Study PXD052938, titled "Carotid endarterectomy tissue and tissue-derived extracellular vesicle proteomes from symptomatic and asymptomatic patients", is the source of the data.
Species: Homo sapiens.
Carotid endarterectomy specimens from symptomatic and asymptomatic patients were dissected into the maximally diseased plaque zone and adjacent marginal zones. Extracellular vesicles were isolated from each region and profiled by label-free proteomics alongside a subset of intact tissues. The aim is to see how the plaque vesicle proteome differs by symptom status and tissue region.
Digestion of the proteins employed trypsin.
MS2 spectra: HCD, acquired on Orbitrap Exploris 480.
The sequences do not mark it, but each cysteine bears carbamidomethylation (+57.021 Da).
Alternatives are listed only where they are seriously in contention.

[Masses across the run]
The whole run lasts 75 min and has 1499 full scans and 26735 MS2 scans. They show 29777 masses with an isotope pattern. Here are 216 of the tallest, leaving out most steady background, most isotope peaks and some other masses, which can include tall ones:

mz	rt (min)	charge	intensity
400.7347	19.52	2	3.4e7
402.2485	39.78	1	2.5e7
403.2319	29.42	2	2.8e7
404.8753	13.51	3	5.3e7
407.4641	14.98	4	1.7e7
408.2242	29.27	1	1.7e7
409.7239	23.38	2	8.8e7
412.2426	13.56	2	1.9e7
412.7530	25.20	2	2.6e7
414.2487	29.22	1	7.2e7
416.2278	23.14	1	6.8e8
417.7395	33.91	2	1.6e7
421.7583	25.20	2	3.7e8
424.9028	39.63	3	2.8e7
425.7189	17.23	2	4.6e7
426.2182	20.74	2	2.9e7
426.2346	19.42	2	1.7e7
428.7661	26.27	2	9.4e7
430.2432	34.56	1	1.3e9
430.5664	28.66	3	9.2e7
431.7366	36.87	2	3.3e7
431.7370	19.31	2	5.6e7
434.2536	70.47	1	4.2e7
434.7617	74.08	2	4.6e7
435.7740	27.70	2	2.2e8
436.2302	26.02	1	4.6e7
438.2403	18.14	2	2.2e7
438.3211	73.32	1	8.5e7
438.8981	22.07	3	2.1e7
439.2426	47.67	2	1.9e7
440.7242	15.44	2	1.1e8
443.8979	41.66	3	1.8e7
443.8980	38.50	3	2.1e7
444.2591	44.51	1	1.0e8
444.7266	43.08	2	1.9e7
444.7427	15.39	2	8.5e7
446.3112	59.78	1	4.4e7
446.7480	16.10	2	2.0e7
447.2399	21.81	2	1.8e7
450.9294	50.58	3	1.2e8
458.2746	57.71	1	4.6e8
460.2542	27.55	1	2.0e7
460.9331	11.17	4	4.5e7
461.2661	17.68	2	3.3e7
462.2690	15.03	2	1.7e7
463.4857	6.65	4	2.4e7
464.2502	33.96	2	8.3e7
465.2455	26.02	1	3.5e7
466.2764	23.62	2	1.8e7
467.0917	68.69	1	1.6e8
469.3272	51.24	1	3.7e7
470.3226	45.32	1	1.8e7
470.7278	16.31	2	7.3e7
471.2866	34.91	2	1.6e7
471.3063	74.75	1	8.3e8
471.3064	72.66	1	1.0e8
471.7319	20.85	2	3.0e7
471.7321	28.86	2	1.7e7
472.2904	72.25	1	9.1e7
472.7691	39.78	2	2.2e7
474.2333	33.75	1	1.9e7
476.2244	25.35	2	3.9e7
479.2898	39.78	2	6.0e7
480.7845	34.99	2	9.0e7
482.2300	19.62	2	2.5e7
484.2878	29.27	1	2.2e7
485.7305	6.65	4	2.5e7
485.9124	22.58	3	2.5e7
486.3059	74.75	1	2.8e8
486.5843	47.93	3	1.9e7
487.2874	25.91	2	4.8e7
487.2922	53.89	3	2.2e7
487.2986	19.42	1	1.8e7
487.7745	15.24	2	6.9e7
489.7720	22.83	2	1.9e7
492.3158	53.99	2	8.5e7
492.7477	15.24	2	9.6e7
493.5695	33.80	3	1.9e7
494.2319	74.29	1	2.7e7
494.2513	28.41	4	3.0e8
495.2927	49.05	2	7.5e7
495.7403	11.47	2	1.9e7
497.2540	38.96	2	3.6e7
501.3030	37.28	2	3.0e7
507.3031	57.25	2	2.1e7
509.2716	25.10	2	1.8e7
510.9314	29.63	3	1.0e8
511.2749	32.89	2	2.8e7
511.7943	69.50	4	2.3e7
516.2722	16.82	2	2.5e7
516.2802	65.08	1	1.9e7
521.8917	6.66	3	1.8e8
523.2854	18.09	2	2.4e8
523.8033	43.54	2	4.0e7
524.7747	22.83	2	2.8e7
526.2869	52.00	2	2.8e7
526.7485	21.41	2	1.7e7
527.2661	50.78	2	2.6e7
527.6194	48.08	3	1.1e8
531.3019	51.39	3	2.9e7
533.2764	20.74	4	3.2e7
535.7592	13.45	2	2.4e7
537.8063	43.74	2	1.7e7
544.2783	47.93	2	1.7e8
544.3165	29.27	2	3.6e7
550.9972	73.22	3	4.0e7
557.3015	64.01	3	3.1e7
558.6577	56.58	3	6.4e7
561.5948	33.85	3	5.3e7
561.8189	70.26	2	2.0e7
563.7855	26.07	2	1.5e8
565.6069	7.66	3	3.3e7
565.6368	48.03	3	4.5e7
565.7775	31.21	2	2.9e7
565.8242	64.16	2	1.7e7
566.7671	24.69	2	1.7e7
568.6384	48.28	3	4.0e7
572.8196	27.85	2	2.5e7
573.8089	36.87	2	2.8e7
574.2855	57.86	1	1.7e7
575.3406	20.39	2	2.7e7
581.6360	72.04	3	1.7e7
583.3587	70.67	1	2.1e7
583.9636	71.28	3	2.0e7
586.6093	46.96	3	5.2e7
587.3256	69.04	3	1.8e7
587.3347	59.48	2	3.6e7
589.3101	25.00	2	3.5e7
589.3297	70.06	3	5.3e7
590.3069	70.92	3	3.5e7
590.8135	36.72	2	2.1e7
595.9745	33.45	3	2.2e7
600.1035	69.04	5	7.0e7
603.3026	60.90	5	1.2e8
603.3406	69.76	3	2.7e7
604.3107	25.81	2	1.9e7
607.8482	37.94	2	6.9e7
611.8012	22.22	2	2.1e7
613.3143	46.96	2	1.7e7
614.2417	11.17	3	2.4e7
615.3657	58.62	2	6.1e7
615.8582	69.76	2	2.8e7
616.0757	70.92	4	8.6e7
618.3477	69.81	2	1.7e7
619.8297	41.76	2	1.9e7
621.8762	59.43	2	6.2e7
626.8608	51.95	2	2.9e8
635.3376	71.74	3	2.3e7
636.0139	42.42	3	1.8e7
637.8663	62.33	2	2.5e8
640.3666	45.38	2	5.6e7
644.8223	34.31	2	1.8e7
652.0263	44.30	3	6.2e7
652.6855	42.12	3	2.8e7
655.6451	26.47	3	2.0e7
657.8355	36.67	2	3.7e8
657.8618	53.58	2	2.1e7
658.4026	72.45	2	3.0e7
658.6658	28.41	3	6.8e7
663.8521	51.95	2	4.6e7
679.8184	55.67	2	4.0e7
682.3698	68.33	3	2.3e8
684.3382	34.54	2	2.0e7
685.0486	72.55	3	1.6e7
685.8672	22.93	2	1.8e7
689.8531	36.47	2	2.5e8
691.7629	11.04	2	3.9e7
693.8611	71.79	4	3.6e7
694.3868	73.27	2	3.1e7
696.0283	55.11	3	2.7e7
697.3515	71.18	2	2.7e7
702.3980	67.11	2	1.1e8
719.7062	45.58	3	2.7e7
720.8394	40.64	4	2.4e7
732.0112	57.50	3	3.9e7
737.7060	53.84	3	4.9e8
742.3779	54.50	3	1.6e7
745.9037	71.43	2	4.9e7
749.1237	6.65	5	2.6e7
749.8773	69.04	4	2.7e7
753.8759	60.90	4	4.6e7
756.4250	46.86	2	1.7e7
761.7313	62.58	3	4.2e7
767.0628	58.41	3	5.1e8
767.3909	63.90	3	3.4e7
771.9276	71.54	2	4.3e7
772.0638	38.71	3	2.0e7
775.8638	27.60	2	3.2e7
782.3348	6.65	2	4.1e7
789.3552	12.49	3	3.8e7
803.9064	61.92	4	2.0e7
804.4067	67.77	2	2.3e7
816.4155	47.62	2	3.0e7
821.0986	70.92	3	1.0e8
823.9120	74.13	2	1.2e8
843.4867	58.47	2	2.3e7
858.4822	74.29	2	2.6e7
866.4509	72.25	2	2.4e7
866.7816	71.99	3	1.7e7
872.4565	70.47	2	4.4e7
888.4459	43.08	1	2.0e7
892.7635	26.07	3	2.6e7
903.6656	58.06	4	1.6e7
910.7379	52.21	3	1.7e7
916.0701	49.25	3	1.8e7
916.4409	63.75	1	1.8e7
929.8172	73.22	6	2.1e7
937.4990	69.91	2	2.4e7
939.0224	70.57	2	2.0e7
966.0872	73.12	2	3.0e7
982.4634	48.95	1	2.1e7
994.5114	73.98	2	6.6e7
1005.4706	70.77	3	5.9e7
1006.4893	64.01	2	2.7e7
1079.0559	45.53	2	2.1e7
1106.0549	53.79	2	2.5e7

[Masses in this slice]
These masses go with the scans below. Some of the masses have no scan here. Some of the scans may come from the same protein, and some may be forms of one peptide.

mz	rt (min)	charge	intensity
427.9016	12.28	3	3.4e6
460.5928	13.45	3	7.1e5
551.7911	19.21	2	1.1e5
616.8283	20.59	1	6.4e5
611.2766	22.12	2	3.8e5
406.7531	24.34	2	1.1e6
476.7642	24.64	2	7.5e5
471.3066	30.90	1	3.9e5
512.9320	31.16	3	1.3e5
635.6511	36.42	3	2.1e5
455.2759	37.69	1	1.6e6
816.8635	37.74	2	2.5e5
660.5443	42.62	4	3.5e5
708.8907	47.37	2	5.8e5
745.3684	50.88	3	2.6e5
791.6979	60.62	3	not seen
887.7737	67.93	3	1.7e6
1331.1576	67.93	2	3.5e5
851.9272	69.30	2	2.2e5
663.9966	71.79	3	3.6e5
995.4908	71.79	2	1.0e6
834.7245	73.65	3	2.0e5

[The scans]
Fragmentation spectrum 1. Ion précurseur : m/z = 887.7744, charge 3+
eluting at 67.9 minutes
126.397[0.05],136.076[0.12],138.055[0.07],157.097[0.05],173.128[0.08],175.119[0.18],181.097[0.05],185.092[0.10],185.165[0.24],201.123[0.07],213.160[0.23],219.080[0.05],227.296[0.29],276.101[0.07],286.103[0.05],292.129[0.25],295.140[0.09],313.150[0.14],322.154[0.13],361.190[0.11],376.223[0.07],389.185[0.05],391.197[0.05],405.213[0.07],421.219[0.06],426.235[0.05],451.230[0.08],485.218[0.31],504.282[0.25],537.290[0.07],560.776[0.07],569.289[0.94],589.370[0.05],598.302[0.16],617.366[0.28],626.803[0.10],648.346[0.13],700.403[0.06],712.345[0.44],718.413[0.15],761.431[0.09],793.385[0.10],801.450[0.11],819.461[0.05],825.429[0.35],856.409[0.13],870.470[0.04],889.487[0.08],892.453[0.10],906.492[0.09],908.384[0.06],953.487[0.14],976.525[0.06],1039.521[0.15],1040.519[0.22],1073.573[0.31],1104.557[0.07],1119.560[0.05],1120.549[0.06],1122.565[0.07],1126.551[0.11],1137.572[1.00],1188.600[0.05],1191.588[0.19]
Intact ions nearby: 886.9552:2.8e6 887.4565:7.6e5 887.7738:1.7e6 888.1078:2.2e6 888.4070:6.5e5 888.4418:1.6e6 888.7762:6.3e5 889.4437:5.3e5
Peptide candidates:
- LVYQITTSSESLSDPSQLNLYM(ox)R: 99%
Protein: MAM domain-containing protein 2 (MAMDC2, Q7Z304)
Interpreted peaks:
136.076 imm Y
157.097 int PS-CO
173.128 int SL-CO
175.119 y1
185.092 int PS
185.165 a2
201.123 int SL
213.160 b2
292.129 int YQ
295.140 int PSQ-H2O
313.150 int PSQ
322.154 y2
376.223 b3
391.197 int VYQ
405.213 int YQI
421.219 y3-CH4SO
426.235 int PSQL
485.218 y3
504.282 b4
537.290 y9-CH4SO²⁺
560.776 y9-NH3²⁺
569.289 y9²⁺
589.370 a5
598.302 y4
617.366 b5
626.803 y10²⁺
648.346 y5-CH4SO
700.403 b6-H2O
712.345 y5
718.413 b6
761.431 y6-CH4SO
801.450 b7-H2O
819.461 b7
825.429 y6
889.487 y7-CH4SO
906.492 b8
953.487 y7
976.525 y8-CH4SO
1040.519 y8
1073.573 y9-CH4SO
1104.557 b10-H2O
1119.560 y9-H2O
1120.549 y9-NH3
1122.565 b10
1137.572 y9
1188.600 y10-CH4SO
1191.588 b11-H2O

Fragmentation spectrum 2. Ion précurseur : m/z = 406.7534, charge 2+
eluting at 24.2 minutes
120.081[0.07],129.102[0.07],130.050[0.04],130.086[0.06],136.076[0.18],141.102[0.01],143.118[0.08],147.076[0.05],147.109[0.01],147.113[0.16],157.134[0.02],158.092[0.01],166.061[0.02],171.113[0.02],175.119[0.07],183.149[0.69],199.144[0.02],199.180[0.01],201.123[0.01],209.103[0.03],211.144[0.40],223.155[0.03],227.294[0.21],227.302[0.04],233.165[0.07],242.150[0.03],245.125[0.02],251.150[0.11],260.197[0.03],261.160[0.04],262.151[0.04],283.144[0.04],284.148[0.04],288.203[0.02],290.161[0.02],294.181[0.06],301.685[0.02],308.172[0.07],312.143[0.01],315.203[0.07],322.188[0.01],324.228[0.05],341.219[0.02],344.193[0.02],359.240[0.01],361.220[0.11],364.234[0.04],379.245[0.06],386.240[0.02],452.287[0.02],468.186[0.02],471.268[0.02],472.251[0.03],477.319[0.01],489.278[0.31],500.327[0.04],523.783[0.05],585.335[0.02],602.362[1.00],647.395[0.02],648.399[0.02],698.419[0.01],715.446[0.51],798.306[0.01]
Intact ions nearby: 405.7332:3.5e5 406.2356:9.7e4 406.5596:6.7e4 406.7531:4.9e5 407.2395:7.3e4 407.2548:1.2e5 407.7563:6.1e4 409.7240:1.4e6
Peptide candidates:
- PLLQVSR: 99%
Protein: Myosin-9 (MYH9, P35579)
Interpreted peaks:
158.092 y1-NH3
175.119 y1
183.149 a2
211.144 b2
242.150 int LQ
245.125 y2-NH3
262.151 y2
301.685 y5²⁺
324.228 b3
341.219 int LQV
344.193 y3-NH3
361.220 y3
452.287 b4
471.268 y4-H2O
472.251 y4-NH3
489.278 y4
585.335 y5-NH3
602.362 y5
698.419 y6-NH3
715.446 y6

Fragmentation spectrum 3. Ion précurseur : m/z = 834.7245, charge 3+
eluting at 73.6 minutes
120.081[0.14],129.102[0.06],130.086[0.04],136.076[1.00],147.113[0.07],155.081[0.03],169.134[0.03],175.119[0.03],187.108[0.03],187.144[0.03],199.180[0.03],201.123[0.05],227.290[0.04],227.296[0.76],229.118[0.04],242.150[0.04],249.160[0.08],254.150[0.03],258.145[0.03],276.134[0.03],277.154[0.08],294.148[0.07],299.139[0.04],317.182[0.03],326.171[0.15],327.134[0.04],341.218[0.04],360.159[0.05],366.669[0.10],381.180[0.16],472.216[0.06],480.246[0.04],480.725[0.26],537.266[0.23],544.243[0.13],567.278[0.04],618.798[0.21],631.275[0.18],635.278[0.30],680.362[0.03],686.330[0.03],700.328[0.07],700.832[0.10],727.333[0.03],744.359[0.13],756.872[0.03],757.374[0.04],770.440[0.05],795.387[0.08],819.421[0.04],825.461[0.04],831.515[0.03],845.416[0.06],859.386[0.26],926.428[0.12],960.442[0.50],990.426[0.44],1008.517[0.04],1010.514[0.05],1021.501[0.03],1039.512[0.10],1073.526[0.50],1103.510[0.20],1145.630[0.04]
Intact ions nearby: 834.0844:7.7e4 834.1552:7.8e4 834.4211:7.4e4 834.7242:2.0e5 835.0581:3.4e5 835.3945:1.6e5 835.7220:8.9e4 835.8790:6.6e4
Peptide candidates:
- RAEDYPIDLYYLMDLSYSM(ox)K: 99%
Protein: Integrin beta-1 (ITGB1, P05556)
Interpreted peaks:
129.102 y1-H2O
130.086 y1-NH3
136.076 imm Y
147.113 y1
201.123 int LS
229.118 int ID
249.160 int LY-CO
277.154 int LY
294.148 y2
299.139 int YY-CO
317.182 y3-CH4SO
326.171 int PID
327.134 int YY
360.159 int LMD
366.669 b6²⁺
381.180 y3
472.216 b4
480.246 y4-CH4SO
480.725 b8²⁺
537.266 b9²⁺
544.243 y4
567.278 y5-CH4SO
618.798 b10²⁺
631.275 y5
635.278 b5
680.362 y6-CH4SO
700.328 b11²⁺
700.832 b11²⁺+i
727.333 y6-NH3
744.359 y6
756.872 b12²⁺
757.374 b12²⁺+i
795.387 y7-CH4SO
845.416 b7
859.386 y7
926.428 y8-CH4SO
960.442 b8
990.426 y8
1039.512 y9-CH4SO
1073.526 b9
1103.510 y9

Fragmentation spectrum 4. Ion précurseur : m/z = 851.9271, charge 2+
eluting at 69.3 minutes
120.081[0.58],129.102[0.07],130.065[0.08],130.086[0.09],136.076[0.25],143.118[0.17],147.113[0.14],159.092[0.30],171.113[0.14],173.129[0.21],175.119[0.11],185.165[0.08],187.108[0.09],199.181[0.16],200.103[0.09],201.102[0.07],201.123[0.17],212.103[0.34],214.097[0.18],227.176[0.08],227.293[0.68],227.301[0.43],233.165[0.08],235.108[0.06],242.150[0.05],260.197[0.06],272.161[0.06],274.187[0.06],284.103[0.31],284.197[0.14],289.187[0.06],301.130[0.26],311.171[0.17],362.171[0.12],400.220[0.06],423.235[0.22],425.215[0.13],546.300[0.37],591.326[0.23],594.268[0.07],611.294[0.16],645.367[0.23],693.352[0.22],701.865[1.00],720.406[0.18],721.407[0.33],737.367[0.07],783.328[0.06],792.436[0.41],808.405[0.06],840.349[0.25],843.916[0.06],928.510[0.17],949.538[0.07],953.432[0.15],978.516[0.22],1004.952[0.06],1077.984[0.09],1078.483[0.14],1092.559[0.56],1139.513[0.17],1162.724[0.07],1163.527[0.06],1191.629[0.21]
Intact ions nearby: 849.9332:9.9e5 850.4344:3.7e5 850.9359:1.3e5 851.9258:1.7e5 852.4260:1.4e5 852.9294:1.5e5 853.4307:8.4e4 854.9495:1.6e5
Peptide candidates:
- WNPNVNWFVGGGSIR: 99%
Protein: MAM domain-containing protein 2 (MAMDC2, Q7Z304)
Interpreted peaks:
120.081 imm F
159.092 imm W
173.129 int SI-CO
175.119 y1
201.123 int SI
212.103 int NP
284.103 b2-NH3
301.130 b2
311.171 int PNV
425.215 int NPNV
546.300 y6
594.268 b5-NH3
611.294 b5
645.367 y7
693.352 y13-NH3²⁺
701.865 y13²⁺
792.436 y8
978.516 y9
1092.559 y10
1191.629 y11

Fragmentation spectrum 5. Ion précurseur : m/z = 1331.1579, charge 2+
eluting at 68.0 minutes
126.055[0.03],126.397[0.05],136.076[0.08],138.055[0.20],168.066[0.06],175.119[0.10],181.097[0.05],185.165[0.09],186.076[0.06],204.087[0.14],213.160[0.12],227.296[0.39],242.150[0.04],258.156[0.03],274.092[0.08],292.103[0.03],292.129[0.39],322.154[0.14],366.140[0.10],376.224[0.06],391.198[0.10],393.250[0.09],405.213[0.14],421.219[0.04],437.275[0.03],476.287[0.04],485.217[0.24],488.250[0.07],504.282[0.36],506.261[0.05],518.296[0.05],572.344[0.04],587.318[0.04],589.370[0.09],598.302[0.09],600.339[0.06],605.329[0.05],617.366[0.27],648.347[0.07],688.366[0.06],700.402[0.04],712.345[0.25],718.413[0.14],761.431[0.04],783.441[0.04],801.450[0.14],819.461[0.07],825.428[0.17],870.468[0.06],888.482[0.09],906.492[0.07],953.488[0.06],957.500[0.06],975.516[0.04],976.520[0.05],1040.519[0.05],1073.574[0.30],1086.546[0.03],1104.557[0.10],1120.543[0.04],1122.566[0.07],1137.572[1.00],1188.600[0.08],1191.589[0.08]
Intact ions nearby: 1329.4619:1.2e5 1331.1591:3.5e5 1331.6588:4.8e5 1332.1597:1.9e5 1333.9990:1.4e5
The same neutral mass as scan 1, at another charge and at about the same time. Recurring here: scan 1's y2, y3, y4, y5, y6, y7, y8 and y9.
Peptide candidates:
- LVYQITTSSESLSDPSQLNLYM(ox)R: 99%
Protein: MAM domain-containing protein 2 (MAMDC2, Q7Z304)
Interpreted peaks:
136.076 imm Y
175.119 y1
185.165 a2
213.160 b2
242.150 int QI
258.156 y2-CH4SO
292.129 int YQ
322.154 y2
376.224 b3
391.198 int VYQ
405.213 int YQI
421.219 y3-CH4SO
476.287 a4
485.217 y3
504.282 b4
506.261 int YQIT
589.370 a5
598.302 y4
600.339 b5-NH3
617.366 b5
648.347 y5-CH4SO
700.402 b6-H2O
712.345 y5
718.413 b6
761.431 y6-CH4SO
801.450 b7-H2O
819.461 b7
825.428 y6
888.482 b8-H2O
906.492 b8
953.488 y7
975.516 b9-H2O
976.520 y8-CH4SO
1040.519 y8
1073.574 y9-CH4SO
1104.557 b10-H2O
1120.543 y9-NH3
1122.566 b10
1137.572 y9
1188.600 y10-CH4SO
1191.589 b11-H2O

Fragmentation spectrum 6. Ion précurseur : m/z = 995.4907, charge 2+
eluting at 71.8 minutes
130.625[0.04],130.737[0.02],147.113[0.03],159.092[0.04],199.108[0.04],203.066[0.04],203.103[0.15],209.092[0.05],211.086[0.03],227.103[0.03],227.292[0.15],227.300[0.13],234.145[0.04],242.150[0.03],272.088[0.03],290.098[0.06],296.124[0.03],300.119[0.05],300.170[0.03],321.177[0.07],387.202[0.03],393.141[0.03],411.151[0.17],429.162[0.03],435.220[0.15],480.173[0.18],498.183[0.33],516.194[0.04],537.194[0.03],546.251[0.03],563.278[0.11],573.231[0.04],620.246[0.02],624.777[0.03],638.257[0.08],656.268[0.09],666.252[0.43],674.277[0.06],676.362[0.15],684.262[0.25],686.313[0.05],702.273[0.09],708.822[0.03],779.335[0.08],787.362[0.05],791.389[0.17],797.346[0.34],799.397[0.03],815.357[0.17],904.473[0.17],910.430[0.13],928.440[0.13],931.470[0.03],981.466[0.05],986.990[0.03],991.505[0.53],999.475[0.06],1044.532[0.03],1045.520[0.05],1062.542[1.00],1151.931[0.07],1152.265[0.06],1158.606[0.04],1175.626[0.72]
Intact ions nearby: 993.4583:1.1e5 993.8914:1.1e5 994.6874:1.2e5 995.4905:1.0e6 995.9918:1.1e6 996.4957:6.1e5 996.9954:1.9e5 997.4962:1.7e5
Peptide candidates:
- EPSDSWLIASLDLQNSSK: 99%
Protein: MAM domain-containing protein 2 (MAMDC2, Q7Z304)
Interpreted peaks:
147.113 y1
159.092 imm W
199.108 a2
203.066 int SD
209.092 b2-H2O
227.103 b2
234.145 y2
242.150 int LQ
272.088 int SDS-H2O
290.098 int SDS
296.124 b3-H2O
300.119 int PSD
300.170 int WL
321.177 y3
387.202 int SWL
411.151 b4-H2O
429.162 b4
435.220 y4
498.183 b5-H2O
516.194 b5
546.251 y5-NH3
563.278 y5
573.231 int PSDSW
674.277 a6
676.362 y6
684.262 b6-H2O
686.313 int PSDSWL
702.273 b6
787.362 a7
791.389 y7
797.346 b7-H2O
815.357 b7
904.473 y8
910.430 b8-H2O
928.440 b8
981.466 b9-H2O
991.505 y9
999.475 b9
1044.532 y10-H2O
1045.520 y10-NH3
1062.542 y10
1158.606 y11-NH3
1175.626 y11

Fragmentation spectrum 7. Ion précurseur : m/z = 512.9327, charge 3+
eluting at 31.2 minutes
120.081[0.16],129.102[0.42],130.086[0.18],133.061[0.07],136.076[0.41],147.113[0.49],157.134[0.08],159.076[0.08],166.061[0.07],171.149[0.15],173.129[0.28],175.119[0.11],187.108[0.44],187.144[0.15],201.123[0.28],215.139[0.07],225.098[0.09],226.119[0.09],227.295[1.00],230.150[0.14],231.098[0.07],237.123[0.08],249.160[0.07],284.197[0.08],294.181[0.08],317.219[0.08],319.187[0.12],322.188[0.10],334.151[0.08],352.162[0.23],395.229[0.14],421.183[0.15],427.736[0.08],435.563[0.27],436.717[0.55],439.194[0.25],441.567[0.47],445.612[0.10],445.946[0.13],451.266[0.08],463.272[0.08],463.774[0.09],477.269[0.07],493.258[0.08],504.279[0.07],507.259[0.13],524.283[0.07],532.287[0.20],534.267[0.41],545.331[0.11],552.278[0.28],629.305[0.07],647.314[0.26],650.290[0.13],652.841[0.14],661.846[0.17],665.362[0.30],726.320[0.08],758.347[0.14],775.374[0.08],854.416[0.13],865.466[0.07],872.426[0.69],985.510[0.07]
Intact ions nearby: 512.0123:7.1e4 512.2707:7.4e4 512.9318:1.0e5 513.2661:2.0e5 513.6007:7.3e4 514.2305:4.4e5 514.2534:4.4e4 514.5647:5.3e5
Peptide candidates:
- N(deam)VHSILPQDHTFK: 99%
Protein: MAM domain-containing protein 2 (MAMDC2, Q7Z304)
Interpreted peaks:
120.081 imm F
129.102 y1-H2O
130.086 y1-NH3
147.113 y1
173.129 int SI-CO
187.108 a2
201.123 int SI
225.098 int HS
226.119 int PQ
294.181 y2
334.151 b3-H2O
352.162 b3
395.229 y3
421.183 b4-H2O
436.717 y7²⁺
439.194 b4
441.567 y11³⁺
451.266 int HSIL
493.258 y8²⁺
507.259 parent-NH3³⁺
524.283 a5
532.287 y4
534.267 b5-H2O
552.278 b5
629.305 y5-H2O
647.314 y5
652.841 y11-H2O²⁺
661.846 y11²⁺
665.362 b6
726.320 int PQDHTF
758.347 y6-NH3
775.374 y6
854.416 y7-H2O
872.426 y7
985.510 y8

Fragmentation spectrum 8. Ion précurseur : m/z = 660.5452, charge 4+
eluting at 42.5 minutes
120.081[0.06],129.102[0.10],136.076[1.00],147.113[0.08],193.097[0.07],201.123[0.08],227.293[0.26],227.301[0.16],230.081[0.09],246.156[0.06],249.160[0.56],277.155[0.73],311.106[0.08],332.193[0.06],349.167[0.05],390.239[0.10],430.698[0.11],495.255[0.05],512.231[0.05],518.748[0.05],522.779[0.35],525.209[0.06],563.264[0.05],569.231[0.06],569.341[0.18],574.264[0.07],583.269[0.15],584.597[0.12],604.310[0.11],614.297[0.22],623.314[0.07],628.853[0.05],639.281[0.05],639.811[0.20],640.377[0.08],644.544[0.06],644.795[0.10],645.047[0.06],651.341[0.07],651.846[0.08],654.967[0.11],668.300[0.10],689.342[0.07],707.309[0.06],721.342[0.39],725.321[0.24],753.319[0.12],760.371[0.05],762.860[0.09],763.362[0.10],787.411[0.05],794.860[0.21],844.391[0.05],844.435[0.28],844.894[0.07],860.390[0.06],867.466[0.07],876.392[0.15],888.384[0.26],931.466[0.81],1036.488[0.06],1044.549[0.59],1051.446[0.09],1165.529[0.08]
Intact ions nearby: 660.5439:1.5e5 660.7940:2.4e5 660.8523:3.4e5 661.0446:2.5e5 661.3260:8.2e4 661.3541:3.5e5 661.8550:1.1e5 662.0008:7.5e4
Peptide candidates:
- GDHTTGVGYYM(ox)YIEASHM(ox)VYGQK: 99%
Protein: MAM domain-containing protein 2 (MAMDC2, Q7Z304)
Interpreted peaks:
129.102 y1-H2O
136.076 imm Y
147.113 y1
332.193 y3
495.255 y4
518.748 y9²⁺
569.231 b6
574.264 y10-H2O²⁺
583.269 y10²⁺
584.597 y14³⁺
639.811 y11²⁺
644.544 parent-CH4SO⁴⁺
644.795 parent-CH4SO⁴⁺+i
645.047 parent-CH4SO⁴⁺+2i
668.300 b7
689.342 y12-CH4SO²⁺
707.309 b8-H2O
721.342 y12²⁺
725.321 b8
762.860 y13-CH4SO²⁺
763.362 y13-CH4SO²⁺+i
794.860 y13²⁺
844.391 y14-CH4SO²⁺
844.894 y14-CH4SO²⁺+i
860.390 a9
876.392 y14²⁺
888.384 b9
1036.488 y9
1051.446 b10
1165.529 y10

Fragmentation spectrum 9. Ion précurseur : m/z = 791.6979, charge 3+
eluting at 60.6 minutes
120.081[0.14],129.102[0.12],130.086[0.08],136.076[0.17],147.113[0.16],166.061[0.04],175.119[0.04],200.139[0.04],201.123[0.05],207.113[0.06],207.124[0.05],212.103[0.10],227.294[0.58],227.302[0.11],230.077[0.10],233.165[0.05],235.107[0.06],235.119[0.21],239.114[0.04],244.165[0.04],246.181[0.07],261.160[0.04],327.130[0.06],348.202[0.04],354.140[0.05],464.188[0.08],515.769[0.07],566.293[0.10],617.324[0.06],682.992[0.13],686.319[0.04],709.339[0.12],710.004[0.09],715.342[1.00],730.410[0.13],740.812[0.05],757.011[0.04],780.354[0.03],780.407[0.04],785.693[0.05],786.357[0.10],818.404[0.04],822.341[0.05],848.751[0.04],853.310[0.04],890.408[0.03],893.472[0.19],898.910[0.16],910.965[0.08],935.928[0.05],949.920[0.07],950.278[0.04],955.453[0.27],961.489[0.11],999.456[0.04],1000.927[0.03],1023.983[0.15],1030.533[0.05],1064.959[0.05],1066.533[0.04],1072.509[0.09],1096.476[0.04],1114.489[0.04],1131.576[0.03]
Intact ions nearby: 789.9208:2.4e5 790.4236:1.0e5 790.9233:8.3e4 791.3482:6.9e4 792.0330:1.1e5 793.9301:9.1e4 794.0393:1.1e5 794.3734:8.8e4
Peptide candidates: unassigned

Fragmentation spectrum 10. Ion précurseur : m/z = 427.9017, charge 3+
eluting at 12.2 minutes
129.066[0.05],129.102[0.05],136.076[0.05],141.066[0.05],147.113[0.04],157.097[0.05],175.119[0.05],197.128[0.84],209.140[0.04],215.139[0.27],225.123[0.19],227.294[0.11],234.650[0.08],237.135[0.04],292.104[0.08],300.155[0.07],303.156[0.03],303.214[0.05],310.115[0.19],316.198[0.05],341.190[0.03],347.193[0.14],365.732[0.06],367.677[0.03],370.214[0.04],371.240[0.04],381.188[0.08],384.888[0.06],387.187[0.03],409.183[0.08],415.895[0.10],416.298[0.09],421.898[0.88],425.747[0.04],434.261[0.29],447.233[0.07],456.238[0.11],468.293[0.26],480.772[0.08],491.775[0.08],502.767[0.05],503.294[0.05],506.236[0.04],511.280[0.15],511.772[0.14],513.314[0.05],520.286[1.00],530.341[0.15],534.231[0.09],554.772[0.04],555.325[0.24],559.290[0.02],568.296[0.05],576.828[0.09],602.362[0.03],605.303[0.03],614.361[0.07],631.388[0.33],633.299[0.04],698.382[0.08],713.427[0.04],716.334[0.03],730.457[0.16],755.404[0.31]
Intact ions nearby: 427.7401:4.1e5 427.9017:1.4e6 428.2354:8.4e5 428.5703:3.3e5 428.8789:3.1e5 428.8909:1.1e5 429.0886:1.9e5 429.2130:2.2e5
Peptide candidates:
- ELGDHVTNLRK: 99%
Protein: Ferritin heavy chain (FTH1, P02794)
Interpreted peaks:
129.102 y1-H2O
147.113 y1
209.140 int HV-CO
215.139 a2
225.123 b2-H2O
237.135 int HV
300.155 b3
303.214 y2
310.115 int GDH
316.198 y5²⁺
347.193 y9³⁺
365.732 y6²⁺
367.677 b7-H2O²⁺
384.888 y10³⁺
409.183 int GDHV
416.298 y3
421.898 parent-H2O³⁺
425.747 y7-NH3²⁺
434.261 y7²⁺
491.775 y8²⁺
511.280 y9-H2O²⁺
511.772 y9-NH3²⁺
513.314 y4-NH3
520.286 y9²⁺
530.341 y4
534.231 b5-H2O
559.290 b10-H2O²⁺
568.296 b10²⁺
576.828 y10²⁺
614.361 y5-NH3
631.388 y5
633.299 b6-H2O
713.427 y6-NH3
730.457 y6

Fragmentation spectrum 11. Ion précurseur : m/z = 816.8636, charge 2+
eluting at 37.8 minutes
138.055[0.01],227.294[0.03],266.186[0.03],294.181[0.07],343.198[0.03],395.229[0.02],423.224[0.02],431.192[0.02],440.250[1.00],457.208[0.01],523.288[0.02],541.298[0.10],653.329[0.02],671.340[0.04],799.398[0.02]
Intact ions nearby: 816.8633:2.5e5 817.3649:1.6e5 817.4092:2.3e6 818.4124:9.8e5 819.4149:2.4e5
Peptide candidates:
- AM(ox)QEQLENYDFTK: 60%
- something else: 40%
Protein: EH domain-containing protein 4 (EHD4, Q9H223), if the peptide is right
Interpreted peaks:
395.229 y3
653.329 b6-CH4SO

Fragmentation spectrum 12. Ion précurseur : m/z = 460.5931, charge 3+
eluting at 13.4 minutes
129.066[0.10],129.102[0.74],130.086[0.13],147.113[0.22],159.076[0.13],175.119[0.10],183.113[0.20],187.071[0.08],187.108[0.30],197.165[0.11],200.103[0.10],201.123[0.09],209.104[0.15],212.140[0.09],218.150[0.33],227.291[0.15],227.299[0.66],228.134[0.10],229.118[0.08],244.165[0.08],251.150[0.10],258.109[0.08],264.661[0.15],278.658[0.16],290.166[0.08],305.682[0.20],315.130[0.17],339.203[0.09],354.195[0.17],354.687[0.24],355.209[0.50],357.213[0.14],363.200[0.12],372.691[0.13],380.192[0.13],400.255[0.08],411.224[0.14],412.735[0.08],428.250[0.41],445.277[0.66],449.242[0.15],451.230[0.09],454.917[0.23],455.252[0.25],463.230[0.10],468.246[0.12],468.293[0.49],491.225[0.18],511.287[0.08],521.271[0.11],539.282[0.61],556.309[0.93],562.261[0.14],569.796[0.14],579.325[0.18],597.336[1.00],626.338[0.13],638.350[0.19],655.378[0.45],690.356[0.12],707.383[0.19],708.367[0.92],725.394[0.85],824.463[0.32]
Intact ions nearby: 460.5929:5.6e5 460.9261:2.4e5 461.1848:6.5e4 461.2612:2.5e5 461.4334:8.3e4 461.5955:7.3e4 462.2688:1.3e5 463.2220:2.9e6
Peptide candidates:
- KLDAQVQELHAK: 99%
Protein: Myosin-10 (MYH10, P35580)
Interpreted peaks:
129.102 y1-H2O
130.086 y1-NH3
147.113 y1
159.076 int DA-CO
187.071 int DA
200.103 int AQ
201.123 y2-NH3
209.104 int HA
218.150 y2
228.134 int QV
229.118 int LD
251.150 int LH
258.109 int QE
278.658 b5²⁺
290.166 y5-H2O²⁺
315.130 int DAQ
339.203 b3-H2O
354.195 y6-H2O²⁺
354.687 y6-NH3²⁺
355.209 y3
357.213 b3
363.200 y6²⁺
380.192 int ELH
400.255 a4
411.224 b4-NH3
412.735 y7²⁺
428.250 b4
451.230 int ELHA
454.917 parent-NH3³⁺
455.252 parent-NH3³⁺+i
468.246 y8-NH3²⁺
468.293 y4
539.282 b5-NH3
556.309 b5
569.796 y10²⁺
579.325 y5-H2O
597.336 y5
626.338 y11²⁺
638.350 b6-NH3
655.378 b6
707.383 y6-H2O
708.367 y6-NH3
725.394 y6
824.463 y7

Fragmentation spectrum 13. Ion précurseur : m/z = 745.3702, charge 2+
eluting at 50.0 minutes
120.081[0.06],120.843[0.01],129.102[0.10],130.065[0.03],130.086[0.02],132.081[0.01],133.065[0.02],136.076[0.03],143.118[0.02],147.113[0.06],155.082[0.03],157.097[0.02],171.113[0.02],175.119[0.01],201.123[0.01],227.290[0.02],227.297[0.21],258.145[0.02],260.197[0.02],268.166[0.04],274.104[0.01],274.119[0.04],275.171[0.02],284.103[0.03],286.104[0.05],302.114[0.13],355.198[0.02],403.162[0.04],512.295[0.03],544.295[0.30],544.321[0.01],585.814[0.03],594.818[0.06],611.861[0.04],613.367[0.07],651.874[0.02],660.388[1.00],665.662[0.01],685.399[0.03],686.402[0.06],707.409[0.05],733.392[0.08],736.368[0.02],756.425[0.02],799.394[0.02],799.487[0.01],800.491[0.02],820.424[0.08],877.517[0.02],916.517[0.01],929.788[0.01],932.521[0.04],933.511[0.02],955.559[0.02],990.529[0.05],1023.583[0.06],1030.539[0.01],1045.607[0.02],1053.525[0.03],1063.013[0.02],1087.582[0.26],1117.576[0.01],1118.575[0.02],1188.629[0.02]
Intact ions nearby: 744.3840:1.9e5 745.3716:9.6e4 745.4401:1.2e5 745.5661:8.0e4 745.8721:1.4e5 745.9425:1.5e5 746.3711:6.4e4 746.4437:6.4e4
Peptide candidates:
- DWTPGLSPM(ox)QTLK: 99%
Protein: HLA class II histocompatibility antigen, DM beta chain (HLA-DMB, P28068)
Interpreted peaks:
129.102 y1-H2O
130.086 y1-NH3
147.113 y1
258.145 int GLS
260.197 y2
268.166 int PGL
274.119 a2
284.103 b2-H2O
302.114 b2
355.198 int PGLS
403.162 b3
512.295 y10-CH4SO²⁺
544.295 y10²⁺
585.814 y11-H2O²⁺
594.818 y11²⁺
733.392 y6
736.368 parent-H2O²⁺
756.425 y7-CH4SO
820.424 y7
933.511 y8
990.529 y9
1023.583 y10-CH4SO
1087.582 y10
1188.629 y11

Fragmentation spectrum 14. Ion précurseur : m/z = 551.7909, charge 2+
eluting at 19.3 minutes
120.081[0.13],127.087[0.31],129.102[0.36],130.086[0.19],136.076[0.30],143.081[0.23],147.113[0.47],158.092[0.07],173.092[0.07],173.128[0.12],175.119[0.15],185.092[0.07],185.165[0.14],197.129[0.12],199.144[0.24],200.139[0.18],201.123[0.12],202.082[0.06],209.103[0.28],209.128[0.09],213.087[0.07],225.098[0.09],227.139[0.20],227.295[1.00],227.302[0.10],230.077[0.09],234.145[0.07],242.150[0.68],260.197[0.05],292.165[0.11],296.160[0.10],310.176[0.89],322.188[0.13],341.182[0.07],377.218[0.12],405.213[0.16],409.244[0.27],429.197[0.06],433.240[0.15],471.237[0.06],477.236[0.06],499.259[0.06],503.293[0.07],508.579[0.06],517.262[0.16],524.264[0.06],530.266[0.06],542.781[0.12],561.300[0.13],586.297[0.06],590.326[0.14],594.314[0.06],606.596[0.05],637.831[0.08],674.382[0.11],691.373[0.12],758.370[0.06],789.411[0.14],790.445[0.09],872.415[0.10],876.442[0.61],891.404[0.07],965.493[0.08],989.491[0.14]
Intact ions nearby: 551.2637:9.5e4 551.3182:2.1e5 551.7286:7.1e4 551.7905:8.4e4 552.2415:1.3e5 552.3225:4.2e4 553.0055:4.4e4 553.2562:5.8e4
Peptide candidates:
- LEADIREEK: 99%
Protein: E3 ubiquitin-protein ligase TRIM34 (TRIM34, Q9BYJ4) (or a close relative)
Interpreted peaks:
129.102 y1-H2O
130.086 y1-NH3
147.113 y1
296.160 b3-H2O
341.182 b6-NH3²⁺
405.213 b7-H2O²⁺
429.197 b4
542.781 parent-H2O²⁺
561.300 y4
674.382 y5
789.411 y6
989.491 y8

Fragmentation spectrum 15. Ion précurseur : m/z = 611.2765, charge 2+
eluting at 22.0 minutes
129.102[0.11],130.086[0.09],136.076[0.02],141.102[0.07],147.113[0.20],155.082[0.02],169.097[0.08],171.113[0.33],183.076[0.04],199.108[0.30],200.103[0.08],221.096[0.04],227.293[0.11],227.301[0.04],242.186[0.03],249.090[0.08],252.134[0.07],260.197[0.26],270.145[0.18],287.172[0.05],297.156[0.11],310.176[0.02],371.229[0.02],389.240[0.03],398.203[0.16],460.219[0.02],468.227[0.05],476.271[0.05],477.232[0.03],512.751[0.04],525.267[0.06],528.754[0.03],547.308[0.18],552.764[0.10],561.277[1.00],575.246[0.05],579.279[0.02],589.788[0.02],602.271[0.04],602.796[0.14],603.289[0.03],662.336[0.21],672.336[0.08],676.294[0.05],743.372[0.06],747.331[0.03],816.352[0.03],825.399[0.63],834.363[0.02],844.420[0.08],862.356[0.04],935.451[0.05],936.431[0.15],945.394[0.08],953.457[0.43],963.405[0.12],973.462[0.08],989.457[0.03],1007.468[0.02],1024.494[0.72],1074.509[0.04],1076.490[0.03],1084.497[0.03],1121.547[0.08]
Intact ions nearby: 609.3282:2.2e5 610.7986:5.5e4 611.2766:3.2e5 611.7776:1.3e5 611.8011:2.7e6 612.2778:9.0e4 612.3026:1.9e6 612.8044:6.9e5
Peptide candidates:
- M(ox)TETAFGSAYK: 90%
Protein: Myosin-10 (MYH10, P35580)
Interpreted peaks:
129.102 y1-H2O
130.086 y1-NH3
136.076 imm Y
147.113 y1
221.096 a2
249.090 b2
310.176 y2
525.267 y5
528.754 y10-H2O²⁺
579.279 parent-CH4SO²⁺
602.271 parent-H2O²⁺
672.336 y6
743.372 y7
844.420 y8
973.462 y9
1074.509 y10

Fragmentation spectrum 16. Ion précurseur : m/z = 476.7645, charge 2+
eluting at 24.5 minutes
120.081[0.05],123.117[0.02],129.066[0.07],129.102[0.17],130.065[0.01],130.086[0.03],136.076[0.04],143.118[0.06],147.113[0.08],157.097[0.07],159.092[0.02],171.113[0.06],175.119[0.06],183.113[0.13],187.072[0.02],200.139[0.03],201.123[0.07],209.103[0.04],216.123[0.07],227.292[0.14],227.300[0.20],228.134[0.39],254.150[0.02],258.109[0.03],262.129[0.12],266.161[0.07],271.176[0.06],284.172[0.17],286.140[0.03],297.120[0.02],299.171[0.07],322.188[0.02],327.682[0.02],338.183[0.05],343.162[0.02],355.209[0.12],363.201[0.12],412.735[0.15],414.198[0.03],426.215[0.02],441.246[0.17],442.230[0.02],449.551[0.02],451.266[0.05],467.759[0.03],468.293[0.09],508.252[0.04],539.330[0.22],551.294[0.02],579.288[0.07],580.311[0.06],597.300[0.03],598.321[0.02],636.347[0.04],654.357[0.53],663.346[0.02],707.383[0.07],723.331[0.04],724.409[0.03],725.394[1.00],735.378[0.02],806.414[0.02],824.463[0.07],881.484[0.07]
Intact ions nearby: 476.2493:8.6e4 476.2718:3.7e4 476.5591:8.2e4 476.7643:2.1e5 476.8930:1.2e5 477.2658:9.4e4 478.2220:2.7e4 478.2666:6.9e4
Relative to scan 12, the neutral mass is about 427.24 Da lighter. The peaks in common include that scan's y1, y3, y4, y6, y6²⁺, y7 and y7²⁺. Shifted by that mass: that scan's b6 to 228.134 (b2 here).
Peptide candidates:
- QVQELHAK: 99%
Protein: Myosin-10 (MYH10, P35580)
Interpreted peaks:
129.102 y1-H2O
130.086 y1-NH3
147.113 y1
200.139 a2
201.123 y2-NH3
209.103 int HA
228.134 b2
258.109 int QE
299.171 y5²⁺
322.188 int LHA
338.183 b3-H2O
355.209 y3
363.201 y6²⁺
412.735 y7²⁺
451.266 y4-NH3
467.759 parent-H2O²⁺
468.293 y4
508.252 int QELH
580.311 b5-H2O
598.321 b5
707.383 y6-H2O
725.394 y6
735.378 b6
806.414 b7
824.463 y7

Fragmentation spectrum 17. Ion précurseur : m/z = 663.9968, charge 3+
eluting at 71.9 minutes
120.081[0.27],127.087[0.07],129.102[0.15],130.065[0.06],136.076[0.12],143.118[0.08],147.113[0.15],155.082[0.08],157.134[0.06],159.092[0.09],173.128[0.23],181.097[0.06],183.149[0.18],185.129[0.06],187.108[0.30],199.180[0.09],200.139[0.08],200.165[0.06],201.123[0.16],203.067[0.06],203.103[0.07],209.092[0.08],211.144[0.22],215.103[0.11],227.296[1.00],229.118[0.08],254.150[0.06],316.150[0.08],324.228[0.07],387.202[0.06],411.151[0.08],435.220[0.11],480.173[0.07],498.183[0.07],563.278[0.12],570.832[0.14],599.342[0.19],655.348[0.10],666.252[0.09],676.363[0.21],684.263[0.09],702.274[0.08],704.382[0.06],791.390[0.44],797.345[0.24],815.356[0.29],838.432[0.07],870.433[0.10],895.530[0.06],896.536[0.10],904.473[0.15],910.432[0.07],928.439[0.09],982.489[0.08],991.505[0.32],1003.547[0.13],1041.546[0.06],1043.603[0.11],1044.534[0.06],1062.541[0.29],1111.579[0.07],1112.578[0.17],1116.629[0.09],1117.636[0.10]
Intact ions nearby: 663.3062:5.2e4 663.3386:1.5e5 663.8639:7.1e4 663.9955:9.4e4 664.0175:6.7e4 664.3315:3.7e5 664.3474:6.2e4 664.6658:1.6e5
Same neutral mass as scan 6, at another charge and at about the same time. Recurring here: that scan's y1, y4, y5, y6, y7, y8, y9 and y10.
Peptide candidates:
- EPSDSWLIASLDLQNSSK: 99%
Protein: MAM domain-containing protein 2 (MAMDC2, Q7Z304)
Interpreted peaks:
129.102 y1-H2O
147.113 y1
159.092 imm W
209.092 b2-H2O
316.150 int SLD
387.202 int SWL
411.151 b4-H2O
435.220 y4
498.183 b5-H2O
563.278 y5
676.363 y6
684.263 b6-H2O
702.274 b6
791.390 y7
797.345 b7-H2O
815.356 b7
904.473 y8
910.432 b8-H2O
928.439 b8
991.505 y9
1044.534 y10-H2O
1062.541 y10

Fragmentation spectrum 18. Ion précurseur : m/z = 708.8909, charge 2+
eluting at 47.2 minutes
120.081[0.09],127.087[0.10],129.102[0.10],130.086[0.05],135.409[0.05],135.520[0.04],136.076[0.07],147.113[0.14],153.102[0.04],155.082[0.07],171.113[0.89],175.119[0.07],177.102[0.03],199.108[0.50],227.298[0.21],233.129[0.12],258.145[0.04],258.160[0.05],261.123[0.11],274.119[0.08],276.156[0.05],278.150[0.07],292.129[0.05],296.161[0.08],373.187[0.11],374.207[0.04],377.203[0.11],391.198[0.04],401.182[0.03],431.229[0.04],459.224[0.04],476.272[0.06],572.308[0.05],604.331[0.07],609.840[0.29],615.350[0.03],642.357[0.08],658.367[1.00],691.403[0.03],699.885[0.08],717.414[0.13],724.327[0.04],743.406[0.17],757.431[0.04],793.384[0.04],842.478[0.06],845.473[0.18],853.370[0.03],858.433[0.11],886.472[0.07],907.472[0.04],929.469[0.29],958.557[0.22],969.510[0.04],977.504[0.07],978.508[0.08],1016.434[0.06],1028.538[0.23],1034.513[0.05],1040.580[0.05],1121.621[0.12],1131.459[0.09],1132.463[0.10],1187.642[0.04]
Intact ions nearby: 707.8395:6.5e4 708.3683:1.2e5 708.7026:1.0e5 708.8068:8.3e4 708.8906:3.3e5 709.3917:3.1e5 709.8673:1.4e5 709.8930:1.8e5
Peptide candidates:
- TPPYLQLQVTEK: 99%
Protein: Laminin subunit alpha-5 (LAMA5, O15230)
Interpreted peaks:
129.102 y1-H2O
130.086 y1-NH3
136.076 imm Y
147.113 y1
171.113 a2
199.108 b2
233.129 int PY-CO
258.145 y2-H2O
261.123 int PY
276.156 y2
278.150 b3-H2O
296.161 b3
374.207 int PYL
377.203 y3
431.229 a4
459.224 b4
476.272 y4
572.308 b5
604.331 y5
609.840 y10²⁺
615.350 int PYLQL
658.367 y11²⁺
699.885 parent-H2O²⁺
717.414 y6
845.473 y7
958.557 y8
1040.580 b9
1121.621 y9
Further peaks fit a co-eluting peptide: GFSVVADTPELQR (2+), giving y1 175.119, b3 292.129, b4 391.198, y5 642.357, y6 743.406, y7 858.433, y8 929.469, y9 1028.538

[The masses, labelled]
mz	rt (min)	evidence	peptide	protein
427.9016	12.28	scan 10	ELGDHVTNLRK	FTH1
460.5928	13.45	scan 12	KLDAQVQELHAK	MYH10
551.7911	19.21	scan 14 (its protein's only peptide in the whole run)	LEADIREEK	TRIM34 (or a close relative) (rests on one peptide)
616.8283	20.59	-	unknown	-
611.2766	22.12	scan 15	M(ox)TETAFGSAYK	MYH10
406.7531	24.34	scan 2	PLLQVSR	MYH9
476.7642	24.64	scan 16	QVQELHAK	MYH10
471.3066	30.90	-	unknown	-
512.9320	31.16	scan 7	N(deam)VHSILPQDHTFK	MAMDC2
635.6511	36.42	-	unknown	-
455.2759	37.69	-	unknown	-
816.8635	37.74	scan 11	AM(ox)QEQLENYDFTK (uncertain)	EHD4, if the peptide is right
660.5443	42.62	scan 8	GDHTTGVGYYM(ox)YIEASHM(ox)VYGQK	MAMDC2
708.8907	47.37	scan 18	TPPYLQLQVTEK	LAMA5
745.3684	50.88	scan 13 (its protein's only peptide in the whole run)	DWTPGLSPM(ox)QTLK	HLA-DMB (rests on one peptide)
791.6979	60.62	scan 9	unknown	-
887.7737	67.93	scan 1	LVYQITTSSESLSDPSQLNLYM(ox)R	MAMDC2
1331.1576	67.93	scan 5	LVYQITTSSESLSDPSQLNLYM(ox)R	MAMDC2
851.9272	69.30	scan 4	WNPNVNWFVGGGSIR	MAMDC2
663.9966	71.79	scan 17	EPSDSWLIASLDLQNSSK	MAMDC2
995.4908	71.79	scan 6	EPSDSWLIASLDLQNSSK	MAMDC2
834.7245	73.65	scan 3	RAEDYPIDLYYLMDLSYSM(ox)K	ITGB1

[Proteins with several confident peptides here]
- Scans 1, 4, 5, 6, 7, 8 and 17: 5 peptides of MAM domain-containing protein 2 (MAMDC2, Q7Z304). These scans cover residues 83-105, 120-137, 184-211 and 544-566 of its 686 residues.
- Scans 12, 15 and 16: 3 peptides of Myosin-10 (MYH10, P35580). These scans cover residues 634-644 and 1256-1267 of its 1976 residues.